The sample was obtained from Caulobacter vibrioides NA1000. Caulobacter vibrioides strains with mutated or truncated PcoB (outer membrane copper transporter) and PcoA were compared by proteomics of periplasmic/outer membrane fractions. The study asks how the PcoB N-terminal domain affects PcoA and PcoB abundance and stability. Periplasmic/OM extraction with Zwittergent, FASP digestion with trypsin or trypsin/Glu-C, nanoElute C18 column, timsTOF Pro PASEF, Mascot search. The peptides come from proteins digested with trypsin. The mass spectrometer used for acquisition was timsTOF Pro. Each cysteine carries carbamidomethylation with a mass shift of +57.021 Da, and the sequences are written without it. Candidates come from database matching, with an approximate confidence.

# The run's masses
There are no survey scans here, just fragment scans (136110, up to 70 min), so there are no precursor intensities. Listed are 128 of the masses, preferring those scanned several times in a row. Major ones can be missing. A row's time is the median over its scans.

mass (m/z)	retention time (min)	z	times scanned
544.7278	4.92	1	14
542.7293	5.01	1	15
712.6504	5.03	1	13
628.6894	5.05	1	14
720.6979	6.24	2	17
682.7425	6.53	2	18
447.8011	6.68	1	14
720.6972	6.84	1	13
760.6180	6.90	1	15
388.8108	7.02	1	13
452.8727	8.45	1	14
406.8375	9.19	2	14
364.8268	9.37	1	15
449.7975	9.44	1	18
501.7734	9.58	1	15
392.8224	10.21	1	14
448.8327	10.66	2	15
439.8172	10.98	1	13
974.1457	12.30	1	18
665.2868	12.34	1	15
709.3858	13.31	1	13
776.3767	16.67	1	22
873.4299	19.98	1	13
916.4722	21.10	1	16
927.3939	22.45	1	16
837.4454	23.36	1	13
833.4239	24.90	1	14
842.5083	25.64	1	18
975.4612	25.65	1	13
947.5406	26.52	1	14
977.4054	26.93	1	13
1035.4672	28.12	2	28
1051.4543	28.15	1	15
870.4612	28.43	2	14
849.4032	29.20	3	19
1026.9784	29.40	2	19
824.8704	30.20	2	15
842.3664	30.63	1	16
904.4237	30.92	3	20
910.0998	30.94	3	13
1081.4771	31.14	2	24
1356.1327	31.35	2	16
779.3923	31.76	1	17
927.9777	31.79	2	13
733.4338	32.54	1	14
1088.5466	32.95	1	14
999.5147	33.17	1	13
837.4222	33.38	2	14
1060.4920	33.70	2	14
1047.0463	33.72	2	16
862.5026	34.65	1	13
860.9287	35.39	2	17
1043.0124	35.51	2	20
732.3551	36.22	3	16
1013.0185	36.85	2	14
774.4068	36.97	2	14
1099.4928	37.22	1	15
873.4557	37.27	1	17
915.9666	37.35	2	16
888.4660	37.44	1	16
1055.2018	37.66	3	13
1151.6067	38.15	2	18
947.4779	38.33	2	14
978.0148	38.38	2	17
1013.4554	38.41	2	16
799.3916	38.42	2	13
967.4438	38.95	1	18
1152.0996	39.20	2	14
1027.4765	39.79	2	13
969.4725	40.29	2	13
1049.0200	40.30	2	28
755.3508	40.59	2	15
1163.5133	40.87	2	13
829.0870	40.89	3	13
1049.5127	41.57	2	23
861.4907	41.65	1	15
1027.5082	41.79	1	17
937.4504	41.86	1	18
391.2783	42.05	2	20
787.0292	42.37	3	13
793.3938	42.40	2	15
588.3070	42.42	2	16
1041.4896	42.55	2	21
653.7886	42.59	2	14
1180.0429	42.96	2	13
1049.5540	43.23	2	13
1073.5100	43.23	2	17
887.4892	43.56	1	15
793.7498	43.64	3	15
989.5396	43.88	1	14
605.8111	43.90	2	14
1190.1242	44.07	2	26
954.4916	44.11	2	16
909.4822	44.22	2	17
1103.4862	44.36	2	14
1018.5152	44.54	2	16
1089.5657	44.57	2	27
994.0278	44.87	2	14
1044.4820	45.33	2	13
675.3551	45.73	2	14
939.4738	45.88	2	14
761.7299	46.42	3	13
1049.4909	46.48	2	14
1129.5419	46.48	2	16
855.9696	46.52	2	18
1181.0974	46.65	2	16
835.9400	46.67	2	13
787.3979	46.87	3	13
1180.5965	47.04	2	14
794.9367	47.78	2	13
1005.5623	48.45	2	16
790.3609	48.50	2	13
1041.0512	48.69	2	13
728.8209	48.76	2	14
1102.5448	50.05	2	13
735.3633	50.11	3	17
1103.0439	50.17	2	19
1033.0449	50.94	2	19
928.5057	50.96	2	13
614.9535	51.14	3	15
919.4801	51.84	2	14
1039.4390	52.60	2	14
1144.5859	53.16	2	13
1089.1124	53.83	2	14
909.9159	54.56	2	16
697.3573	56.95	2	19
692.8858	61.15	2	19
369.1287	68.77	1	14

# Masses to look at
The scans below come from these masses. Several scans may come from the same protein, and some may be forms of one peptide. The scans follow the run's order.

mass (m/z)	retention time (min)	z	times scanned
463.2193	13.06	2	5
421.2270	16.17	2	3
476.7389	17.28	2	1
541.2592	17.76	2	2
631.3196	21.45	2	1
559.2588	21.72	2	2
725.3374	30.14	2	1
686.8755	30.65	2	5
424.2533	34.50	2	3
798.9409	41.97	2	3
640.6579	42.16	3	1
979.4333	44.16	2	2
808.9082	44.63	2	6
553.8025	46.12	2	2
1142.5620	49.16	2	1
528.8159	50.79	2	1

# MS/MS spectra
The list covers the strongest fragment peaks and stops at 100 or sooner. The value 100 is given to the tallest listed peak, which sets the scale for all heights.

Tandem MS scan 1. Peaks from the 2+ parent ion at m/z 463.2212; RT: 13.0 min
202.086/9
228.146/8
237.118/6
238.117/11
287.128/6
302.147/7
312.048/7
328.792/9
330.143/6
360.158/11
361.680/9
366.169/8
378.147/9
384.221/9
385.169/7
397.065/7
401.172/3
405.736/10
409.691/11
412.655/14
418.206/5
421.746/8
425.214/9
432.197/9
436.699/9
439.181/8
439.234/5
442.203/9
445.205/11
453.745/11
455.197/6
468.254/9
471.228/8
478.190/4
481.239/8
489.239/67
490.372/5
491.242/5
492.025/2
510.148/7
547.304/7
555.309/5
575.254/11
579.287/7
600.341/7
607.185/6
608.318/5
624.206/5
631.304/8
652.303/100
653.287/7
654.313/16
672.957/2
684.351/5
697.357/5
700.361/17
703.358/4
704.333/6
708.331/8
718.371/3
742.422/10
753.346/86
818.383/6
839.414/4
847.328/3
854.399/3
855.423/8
Candidate: ATTYANER (secure)
Fragment assignments:
mz,ion
418.206,y3
489.239,y4
652.303,y5
753.346,y6
854.399,y7
401.172,y3-NH3
471.228,y4-H2O
478.190,int(YANE)

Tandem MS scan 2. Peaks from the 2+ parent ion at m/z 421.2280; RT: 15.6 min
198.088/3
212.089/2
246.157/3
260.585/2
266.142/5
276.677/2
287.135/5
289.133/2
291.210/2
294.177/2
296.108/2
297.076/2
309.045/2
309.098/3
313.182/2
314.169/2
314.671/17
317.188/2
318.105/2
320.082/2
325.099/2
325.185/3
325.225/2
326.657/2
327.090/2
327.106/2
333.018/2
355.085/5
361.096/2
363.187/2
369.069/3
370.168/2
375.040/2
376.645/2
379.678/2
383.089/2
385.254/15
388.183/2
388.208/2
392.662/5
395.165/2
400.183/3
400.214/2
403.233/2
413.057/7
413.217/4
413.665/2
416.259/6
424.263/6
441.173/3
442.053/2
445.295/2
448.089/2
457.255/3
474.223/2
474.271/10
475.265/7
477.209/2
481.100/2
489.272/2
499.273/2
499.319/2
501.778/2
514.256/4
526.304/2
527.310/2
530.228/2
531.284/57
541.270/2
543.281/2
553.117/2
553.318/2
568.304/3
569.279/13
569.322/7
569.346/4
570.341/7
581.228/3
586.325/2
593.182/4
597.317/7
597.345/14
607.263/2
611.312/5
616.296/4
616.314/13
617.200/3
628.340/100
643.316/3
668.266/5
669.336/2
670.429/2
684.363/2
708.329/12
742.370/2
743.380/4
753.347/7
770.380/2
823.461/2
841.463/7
Candidate: VNPGAVER (probable)
Fragment assignments:
mz,ion
403.233,y3
474.271,y4
531.284,y5
628.340,y6
314.671,y6 2+
742.370,y7
287.135,y2-NH3
514.256,y5-NH3
611.312,y6-NH3
363.187,y7-NH3 2+
325.185,int(PGAV)

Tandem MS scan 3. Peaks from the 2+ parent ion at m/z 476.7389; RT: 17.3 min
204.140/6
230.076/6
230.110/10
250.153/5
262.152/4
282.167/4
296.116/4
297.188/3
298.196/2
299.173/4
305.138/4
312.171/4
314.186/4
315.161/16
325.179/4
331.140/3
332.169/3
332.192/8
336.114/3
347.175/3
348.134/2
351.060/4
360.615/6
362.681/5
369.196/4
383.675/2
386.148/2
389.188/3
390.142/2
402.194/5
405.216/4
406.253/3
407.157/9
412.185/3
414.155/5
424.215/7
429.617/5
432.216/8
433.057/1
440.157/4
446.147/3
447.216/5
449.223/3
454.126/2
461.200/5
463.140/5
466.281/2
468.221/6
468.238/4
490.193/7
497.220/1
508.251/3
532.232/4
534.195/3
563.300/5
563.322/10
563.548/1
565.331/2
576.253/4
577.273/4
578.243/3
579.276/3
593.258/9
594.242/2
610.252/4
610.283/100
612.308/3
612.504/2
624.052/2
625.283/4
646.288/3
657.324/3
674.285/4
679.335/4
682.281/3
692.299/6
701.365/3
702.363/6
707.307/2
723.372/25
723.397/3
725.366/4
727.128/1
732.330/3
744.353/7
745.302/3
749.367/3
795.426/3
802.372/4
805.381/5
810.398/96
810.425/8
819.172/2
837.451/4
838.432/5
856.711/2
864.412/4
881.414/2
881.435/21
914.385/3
Candidate: AASLYDQGK (secure)
Fragment assignments:
mz,ion
332.192,y3
447.216,y4
610.283,y5
723.372,y6
810.398,y7
881.435,y8
230.110,b3
593.258,y5-NH3
864.412,y8-NH3
432.216,y8-H2O 2+
468.221,p-NH3 2+
407.157,int(YDQ)

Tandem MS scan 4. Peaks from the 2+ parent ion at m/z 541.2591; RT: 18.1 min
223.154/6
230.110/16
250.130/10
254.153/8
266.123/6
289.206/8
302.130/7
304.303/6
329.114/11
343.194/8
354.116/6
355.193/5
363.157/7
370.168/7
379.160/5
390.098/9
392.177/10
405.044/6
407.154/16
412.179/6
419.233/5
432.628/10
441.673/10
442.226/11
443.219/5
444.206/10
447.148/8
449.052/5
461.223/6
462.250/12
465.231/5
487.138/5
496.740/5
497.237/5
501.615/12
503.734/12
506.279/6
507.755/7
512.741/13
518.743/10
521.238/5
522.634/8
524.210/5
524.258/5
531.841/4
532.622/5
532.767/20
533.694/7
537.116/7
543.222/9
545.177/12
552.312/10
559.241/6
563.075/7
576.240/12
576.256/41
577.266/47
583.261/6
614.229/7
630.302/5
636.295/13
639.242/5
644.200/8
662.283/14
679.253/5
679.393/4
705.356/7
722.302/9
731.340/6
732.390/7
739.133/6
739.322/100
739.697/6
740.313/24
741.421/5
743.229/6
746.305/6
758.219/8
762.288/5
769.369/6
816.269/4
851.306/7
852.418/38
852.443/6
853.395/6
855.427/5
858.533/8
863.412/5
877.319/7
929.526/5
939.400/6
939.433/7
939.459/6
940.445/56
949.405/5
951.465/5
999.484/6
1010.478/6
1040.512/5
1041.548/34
Against scan 3, the neutral mass is about 129.04 Da heavier. The peaks in common include scan 3's b3. Moved by the same mass: that scan's y4 to 576.256 (y5 here), y5 to 739.322 (y6 here), y6 to 852.418 (y7 here), y7 to 939.433 (y8 here), y8 to 1010.478 (y9 here).
Candidate: AASLYDQGKE (secure)
Fragment assignments:
mz,ion
576.256,y5
739.322,y6
370.168,y6 2+
852.418,y7
939.433,y8
1010.478,y9
230.110,b3
343.194,b4
443.219,y4-H2O
444.206,y4-NH3
559.241,y5-NH3
722.302,y6-NH3
461.223,y8-H2O 2+
496.740,y9-H2O 2+
497.237,y9-NH3 2+
731.340,b7-H2O
392.177,int(LYD)
407.154,int(YDQ)

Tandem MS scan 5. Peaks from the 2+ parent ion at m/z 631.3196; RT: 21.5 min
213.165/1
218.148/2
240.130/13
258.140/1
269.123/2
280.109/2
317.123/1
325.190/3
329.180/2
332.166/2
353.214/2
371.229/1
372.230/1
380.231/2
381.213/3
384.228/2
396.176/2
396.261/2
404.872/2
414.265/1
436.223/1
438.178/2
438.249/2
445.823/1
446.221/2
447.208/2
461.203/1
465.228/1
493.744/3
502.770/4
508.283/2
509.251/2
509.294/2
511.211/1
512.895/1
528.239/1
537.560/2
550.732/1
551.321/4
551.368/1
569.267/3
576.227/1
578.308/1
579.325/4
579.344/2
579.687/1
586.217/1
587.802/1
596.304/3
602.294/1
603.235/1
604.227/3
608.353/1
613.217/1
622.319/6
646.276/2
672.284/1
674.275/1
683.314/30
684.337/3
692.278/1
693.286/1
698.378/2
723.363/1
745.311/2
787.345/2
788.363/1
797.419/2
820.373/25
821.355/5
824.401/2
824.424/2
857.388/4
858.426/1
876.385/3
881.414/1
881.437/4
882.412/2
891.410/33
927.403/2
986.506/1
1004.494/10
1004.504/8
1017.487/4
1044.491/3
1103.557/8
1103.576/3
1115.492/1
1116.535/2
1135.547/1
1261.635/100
Candidate: ASVLAHGGMGYAK (secure)
Fragment assignments:
mz,ion
218.148,y2
381.213,y3
569.267,y5
683.314,y7
820.373,y8
891.410,y9
1004.494,y10
1103.557,y11
371.229,b4
579.325,b6
824.401,b9
881.437,b10
1044.491,b11
240.130,b3-H2O
353.214,b4-H2O
622.319,p-H2O 2+
1261.635,p

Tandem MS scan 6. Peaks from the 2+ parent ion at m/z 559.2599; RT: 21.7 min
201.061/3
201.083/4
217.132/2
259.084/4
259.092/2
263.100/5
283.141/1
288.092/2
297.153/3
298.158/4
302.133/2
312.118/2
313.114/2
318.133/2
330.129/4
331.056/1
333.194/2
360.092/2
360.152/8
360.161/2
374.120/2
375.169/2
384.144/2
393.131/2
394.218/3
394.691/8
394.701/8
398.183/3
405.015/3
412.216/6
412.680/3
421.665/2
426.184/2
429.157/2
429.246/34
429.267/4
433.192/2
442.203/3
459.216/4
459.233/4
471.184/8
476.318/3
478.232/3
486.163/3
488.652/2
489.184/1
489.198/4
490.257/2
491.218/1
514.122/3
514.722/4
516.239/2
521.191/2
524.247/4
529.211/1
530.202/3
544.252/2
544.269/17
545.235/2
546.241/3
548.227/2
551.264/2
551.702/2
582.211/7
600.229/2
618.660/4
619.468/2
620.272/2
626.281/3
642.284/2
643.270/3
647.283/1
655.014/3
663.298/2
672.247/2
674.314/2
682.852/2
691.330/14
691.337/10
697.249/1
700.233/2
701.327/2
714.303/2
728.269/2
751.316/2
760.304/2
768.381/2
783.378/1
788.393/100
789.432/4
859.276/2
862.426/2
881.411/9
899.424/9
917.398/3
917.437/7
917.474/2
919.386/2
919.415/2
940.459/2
Candidate: AEEPFDPGQK (secure)
Fragment assignments:
mz,ion
429.246,y4
544.269,y5
691.337,y6
788.393,y7
394.701,y7 2+
917.437,y8
459.216,y8 2+
201.083,b2
330.129,b3
412.216,y4-NH3
674.314,y6-NH3
899.424,y8-H2O
312.118,b3-H2O
302.133,a3
259.092,int(EE)
283.141,int(PGQ)
360.152,int(PFD)
489.198,int(EPFD)
642.284,int(PFDPGQ)

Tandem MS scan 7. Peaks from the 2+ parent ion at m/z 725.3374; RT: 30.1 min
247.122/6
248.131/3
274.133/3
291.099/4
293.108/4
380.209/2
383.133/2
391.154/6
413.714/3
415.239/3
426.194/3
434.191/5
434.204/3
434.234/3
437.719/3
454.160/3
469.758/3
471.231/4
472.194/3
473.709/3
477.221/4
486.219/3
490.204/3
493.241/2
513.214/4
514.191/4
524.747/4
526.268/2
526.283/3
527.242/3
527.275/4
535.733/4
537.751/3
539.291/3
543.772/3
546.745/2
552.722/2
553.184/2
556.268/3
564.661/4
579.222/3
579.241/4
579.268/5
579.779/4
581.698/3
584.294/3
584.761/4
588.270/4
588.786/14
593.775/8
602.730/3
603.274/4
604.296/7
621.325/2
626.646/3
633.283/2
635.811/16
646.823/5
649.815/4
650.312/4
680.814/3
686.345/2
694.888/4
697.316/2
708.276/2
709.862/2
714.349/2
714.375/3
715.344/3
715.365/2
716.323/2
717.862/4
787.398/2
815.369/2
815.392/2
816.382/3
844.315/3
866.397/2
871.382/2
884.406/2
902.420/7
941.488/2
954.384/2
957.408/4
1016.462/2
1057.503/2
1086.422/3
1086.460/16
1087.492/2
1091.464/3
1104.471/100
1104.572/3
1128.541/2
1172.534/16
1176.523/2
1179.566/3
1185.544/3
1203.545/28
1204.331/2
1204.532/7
Candidate: FLHQGMTSSDVLD (secure)
Fragment assignments:
mz,ion
526.283,b4
714.349,b6
815.392,b7
902.420,b8
1104.471,b10
1203.545,b11
380.209,b3-H2O
697.316,b6-NH3
884.406,b8-H2O
486.219,b9-H2O 2+
1086.460,b10-H2O
1185.544,b11-H2O
593.775,b11-NH3 2+
649.815,b12-H2O 2+
650.312,b12-NH3 2+
686.345,a6
787.398,a7
716.323,p-H2O 2+

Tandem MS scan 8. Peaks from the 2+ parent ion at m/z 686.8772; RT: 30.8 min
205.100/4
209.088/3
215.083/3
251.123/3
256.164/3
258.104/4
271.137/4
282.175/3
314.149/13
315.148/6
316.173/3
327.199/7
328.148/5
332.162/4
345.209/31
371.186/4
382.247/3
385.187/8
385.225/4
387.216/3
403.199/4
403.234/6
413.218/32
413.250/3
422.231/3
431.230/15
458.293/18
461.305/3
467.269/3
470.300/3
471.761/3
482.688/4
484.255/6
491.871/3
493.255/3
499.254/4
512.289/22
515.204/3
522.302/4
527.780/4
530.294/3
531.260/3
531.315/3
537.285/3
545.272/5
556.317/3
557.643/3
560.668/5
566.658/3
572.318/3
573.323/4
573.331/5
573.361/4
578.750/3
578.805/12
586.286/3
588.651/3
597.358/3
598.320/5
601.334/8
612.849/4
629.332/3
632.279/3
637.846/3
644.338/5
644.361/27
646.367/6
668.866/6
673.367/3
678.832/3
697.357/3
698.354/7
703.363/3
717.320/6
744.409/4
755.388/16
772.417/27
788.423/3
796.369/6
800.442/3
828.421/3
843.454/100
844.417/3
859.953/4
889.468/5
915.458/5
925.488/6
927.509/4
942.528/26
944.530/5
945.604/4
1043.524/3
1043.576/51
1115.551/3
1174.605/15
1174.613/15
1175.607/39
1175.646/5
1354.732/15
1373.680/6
Candidate: VVMTVAQADLPTK (secure)
Fragment assignments:
mz,ion
345.209,y3
458.293,y4
573.323,y5
644.361,y6
772.417,y7
843.454,y8
422.231,y8 2+
942.528,y9
471.761,y9 2+
1043.576,y10
1174.613,y11
431.230,b4
530.294,b5
601.334,b6
800.442,b8
915.458,b9
327.199,y3-H2O
755.388,y7-NH3
925.488,y9-NH3
578.805,y11-H2O 2+
413.218,b4-H2O
512.289,b5-H2O
403.234,a4
271.137,int(AQA)
332.162,int(VMT)
403.199,int(MTVA)

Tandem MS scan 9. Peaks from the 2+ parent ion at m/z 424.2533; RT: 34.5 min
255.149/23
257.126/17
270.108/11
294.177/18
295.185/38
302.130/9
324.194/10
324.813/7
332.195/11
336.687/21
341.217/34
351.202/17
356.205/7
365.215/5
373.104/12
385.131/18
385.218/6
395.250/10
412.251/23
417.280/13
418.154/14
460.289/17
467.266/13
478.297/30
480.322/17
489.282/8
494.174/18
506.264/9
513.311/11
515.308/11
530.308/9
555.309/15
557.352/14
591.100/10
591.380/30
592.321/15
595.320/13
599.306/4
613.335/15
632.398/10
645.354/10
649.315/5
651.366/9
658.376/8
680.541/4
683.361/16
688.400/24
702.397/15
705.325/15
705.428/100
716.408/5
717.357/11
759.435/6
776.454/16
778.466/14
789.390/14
Candidate: AANLLAFK (secure)
Fragment assignments:
mz,ion
294.177,y2
365.215,y3
478.297,y4
591.380,y5
705.428,y6
776.454,y7
257.126,b3
460.289,y4-H2O
688.400,y6-NH3
759.435,y7-NH3
332.195,int(LAF)
341.217,int(NLL)
412.251,int(ANLL)

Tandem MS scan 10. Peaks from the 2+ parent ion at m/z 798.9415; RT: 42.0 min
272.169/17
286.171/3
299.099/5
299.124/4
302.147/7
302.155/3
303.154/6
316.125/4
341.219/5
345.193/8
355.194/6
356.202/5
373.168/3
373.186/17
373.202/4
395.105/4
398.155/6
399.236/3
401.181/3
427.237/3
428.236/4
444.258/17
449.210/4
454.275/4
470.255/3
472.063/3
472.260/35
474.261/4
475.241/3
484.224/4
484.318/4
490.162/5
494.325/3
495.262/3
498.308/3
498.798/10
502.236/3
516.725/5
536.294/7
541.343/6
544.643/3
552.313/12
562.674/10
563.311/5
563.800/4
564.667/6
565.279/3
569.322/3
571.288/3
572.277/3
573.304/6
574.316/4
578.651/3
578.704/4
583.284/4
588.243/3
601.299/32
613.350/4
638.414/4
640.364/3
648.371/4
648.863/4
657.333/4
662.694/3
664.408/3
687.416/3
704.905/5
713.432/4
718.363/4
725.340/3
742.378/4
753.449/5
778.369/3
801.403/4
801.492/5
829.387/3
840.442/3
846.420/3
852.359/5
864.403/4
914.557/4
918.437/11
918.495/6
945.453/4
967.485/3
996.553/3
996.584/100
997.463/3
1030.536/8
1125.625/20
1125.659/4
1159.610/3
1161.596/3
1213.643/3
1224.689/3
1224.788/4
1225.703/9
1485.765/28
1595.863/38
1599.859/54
Candidate: MGLAVEPVSTQVIPR (secure)
Fragment assignments:
mz,ion
272.169,y2
484.318,y4
713.432,y6
996.584,y9
498.798,y9 2+
1125.625,y10
563.311,y10 2+
1224.689,y11
648.371,y12 2+
704.905,y13 2+
302.155,b3
373.186,b4
472.260,b5
601.299,b6
583.284,b6-H2O
967.485,b10-H2O
345.193,a4
573.304,a6
341.219,int(QVI)

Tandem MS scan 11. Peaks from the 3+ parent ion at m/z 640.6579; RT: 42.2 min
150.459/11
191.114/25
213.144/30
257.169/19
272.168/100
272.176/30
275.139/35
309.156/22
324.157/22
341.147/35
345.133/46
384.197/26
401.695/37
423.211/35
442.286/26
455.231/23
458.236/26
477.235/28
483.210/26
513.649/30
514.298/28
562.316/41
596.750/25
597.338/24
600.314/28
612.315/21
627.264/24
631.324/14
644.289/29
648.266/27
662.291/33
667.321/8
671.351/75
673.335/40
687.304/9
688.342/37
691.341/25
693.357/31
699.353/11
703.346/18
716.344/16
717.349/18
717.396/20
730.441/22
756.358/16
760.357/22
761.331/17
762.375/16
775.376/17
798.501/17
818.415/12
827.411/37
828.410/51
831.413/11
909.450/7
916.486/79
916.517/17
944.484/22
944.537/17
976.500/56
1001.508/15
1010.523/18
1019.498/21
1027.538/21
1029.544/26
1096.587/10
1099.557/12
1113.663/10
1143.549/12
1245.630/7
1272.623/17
Candidate: IATCAISGAVGTFANVDPR (probable)
Fragment assignments:
mz,ion
272.168,y2
600.314,y5
671.351,y6
818.415,y7
976.500,y9
717.349,b7
944.484,b10
1001.508,b11
1272.623,y13-H2O
693.357,y14-H2O 2+
612.315,b6-H2O
699.353,b7-H2O
756.358,b8-H2O
827.411,b9-H2O
916.486,a10

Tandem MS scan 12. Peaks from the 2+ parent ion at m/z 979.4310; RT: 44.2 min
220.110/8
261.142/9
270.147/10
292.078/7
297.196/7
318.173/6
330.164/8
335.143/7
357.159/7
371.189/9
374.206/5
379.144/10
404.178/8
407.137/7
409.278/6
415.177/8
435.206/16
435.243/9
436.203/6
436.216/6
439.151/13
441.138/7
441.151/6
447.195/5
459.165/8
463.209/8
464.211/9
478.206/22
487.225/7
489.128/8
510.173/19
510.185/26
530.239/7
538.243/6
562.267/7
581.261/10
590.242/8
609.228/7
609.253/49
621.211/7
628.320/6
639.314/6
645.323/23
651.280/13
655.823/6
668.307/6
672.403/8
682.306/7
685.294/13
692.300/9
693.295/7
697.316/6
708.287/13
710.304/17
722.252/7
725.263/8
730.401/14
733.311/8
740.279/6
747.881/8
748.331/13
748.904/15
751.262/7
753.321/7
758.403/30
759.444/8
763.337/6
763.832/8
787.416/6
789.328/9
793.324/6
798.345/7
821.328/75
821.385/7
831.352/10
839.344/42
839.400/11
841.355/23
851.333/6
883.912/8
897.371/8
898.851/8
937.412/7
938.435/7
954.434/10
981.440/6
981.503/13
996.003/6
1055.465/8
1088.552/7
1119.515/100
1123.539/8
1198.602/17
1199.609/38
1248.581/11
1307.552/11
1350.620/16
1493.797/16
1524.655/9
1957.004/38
Candidate: MCFAVTEPNSGLDTSSLE (secure)
Fragment assignments:
mz,ion
261.142,y2
435.206,y4
651.280,y6
821.385,y8
1119.515,y11
1248.581,y12
292.078,b2
439.151,b3
510.185,b4
609.253,b5
710.304,b6
839.344,b7
1307.552,b12
330.164,y3-H2O
692.300,b6-H2O
821.328,b7-H2O
581.261,a5
682.306,a6
379.144,int(CFA)

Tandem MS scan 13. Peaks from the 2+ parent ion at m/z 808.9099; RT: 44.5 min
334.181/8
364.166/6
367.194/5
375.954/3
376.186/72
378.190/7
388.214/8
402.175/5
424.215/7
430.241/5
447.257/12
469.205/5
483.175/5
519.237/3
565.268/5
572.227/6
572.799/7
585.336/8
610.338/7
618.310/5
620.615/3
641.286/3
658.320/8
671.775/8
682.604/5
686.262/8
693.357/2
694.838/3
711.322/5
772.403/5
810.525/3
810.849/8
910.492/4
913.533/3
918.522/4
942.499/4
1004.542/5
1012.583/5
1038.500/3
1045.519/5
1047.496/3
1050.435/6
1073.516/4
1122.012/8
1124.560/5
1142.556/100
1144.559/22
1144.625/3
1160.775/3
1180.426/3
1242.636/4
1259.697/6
Candidate: DLFVPAQDLVGEEGK (favoured)
Fragment assignments:
mz,ion
519.237,y5
618.310,y6
1045.519,y10
1142.556,y11
376.186,b3
1124.560,y11-H2O

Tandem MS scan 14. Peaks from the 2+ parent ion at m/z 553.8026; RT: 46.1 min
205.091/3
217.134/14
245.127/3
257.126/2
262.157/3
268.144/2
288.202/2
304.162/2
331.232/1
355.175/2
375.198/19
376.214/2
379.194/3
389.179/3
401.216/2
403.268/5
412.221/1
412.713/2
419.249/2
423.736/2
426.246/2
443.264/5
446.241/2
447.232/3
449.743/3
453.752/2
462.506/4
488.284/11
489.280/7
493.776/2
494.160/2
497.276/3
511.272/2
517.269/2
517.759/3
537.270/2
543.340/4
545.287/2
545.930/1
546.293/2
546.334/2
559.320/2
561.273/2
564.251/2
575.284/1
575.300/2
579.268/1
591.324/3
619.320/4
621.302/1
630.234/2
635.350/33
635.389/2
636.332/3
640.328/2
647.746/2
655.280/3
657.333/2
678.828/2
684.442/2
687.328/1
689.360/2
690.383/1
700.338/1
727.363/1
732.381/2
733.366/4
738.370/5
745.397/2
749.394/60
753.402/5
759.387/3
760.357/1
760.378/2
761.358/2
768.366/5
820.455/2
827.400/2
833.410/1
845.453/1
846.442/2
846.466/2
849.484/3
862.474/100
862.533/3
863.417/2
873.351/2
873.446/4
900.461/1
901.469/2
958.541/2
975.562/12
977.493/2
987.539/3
Candidate: MILNFIAER (secure)
Fragment assignments:
mz,ion
304.162,y2
375.198,y3
488.284,y4
635.350,y5
749.394,y6
862.474,y7
975.562,y8
619.320,b5
845.453,y7-NH3
958.541,y8-NH3
217.134,a2
545.287,p-NH3 2+
446.241,int(NFIA)

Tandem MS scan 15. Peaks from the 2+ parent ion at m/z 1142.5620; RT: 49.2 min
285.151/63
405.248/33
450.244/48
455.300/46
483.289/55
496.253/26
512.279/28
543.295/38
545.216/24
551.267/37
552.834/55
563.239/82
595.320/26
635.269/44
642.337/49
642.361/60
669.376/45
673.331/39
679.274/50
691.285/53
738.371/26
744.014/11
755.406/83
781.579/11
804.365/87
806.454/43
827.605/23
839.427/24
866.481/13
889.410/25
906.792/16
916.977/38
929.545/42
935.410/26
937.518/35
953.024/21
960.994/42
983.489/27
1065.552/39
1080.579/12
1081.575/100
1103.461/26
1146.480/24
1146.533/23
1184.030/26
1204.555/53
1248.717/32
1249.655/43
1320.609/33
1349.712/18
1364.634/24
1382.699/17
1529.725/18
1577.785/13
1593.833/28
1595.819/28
Candidate: VNAVVQGSPLDPATMIGAQASEE (probable)
Fragment assignments:
mz,ion
563.239,y5
691.285,y7
804.365,y8
935.410,y9
1204.555,y12
1529.725,y15
285.151,b3
483.289,b5
755.406,b8
1080.579,b11
1349.712,b14
1593.833,b16
545.216,y5-H2O
738.371,b8-NH3
455.300,a5

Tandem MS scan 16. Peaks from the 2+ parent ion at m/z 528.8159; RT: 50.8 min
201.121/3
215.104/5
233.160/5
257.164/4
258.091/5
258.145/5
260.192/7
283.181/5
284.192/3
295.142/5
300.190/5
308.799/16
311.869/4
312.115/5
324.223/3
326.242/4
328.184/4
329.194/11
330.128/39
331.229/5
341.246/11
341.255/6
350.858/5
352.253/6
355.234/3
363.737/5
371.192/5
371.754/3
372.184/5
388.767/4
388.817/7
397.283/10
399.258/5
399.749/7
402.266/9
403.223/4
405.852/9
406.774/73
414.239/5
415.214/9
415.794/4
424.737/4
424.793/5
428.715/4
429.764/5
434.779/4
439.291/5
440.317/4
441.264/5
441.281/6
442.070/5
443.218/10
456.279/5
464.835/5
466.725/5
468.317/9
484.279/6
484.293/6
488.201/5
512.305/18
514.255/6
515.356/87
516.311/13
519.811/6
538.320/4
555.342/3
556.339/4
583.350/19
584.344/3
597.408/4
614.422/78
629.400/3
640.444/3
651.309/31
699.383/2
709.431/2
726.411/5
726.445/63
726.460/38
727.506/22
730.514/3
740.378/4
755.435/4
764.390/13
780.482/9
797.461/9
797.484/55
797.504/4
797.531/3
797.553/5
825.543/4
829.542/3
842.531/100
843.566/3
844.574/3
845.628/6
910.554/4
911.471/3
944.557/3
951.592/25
Candidate: DVDLVLAALK (secure)
Fragment assignments:
mz,ion
260.192,y2
331.229,y3
402.266,y4
515.356,y5
614.422,y6
727.506,y7
842.531,y8
215.104,b2
330.128,b3
443.218,b4
726.411,b7
597.408,y6-NH3
312.115,b3-H2O
415.214,a4
519.811,p-H2O 2+
326.242,int(LVL)
328.184,int(VDL)
355.234,int(VLAA)

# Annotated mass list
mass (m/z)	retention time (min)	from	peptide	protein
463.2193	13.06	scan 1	ATTYANER	Acyl-CoA dehydrogenase (A0A0H3CC12)
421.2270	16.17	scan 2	VNPGAVER	Methyltransferase (A0A0H3C8J9)
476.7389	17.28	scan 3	AASLYDQGK	Acyl-CoA dehydrogenase (A0A0H3CC12)
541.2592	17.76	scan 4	AASLYDQGKE	Acyl-CoA dehydrogenase (A0A0H3CC12)
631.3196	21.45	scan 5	ASVLAHGGMGYAK	Acyl-CoA dehydrogenase (A0A0H3CC12)
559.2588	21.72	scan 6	AEEPFDPGQK	Adenylosuccinate lyase (A0A0H3CCG5)
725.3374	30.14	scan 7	FLHQGMTSSDVLD	Adenylosuccinate lyase (A0A0H3CCG5)
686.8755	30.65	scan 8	VVMTVAQADLPTK	Methyltransferase (A0A0H3C8J9)
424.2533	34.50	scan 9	AANLLAFK	Acyl-CoA dehydrogenase (A0A0H3CC12)
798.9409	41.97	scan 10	MGLAVEPVSTQVIPR	Adenylosuccinate lyase (A0A0H3CCG5)
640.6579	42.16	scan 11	IATCAISGAVGTFANVDPR	Adenylosuccinate lyase (A0A0H3CCG5)
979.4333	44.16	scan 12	MCFAVTEPNSGLDTSSLE	Acyl-CoA dehydrogenase (A0A0H3CC12)
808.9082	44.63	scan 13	DLFVPAQDLVGEEGK (uncertain)	Acyl-CoA dehydrogenase (A0A0H3CC12), if the peptide is right
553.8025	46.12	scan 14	MILNFIAER	Acyl-CoA dehydrogenase (A0A0H3CC12)
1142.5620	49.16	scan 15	VNAVVQGSPLDPATMIGAQASEE	Aldehyde dehydrogenase (A0A0H3CCV8)
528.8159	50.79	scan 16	DVDLVLAALK	Adenylosuccinate lyase (A0A0H3CCG5)

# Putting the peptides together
- Scans 1, 3, 4, 5, 9, 12 and 14: 7 peptides of Acyl-CoA dehydrogenase (CCNA_02413, A0A0H3CC12). These scans cover residues 123-140, 264-271, 297-314, 336-348 and 371-379 of its 387 residues. Scan 13 may belong here too.
- Scans 2 and 8: 2 peptides of Methyltransferase (CCNA_01069, A0A0H3C8J9). These scans cover residues 203-210 and 320-332 of its 511 residues.
- Scans 6, 7, 10, 11 and 16: 5 peptides of Adenylosuccinate lyase (CCNA_02572, A0A0H3CCG5). These scans cover residues 90-102, 119-128, 178-196, 205-219 and 254-263 of its 436 residues.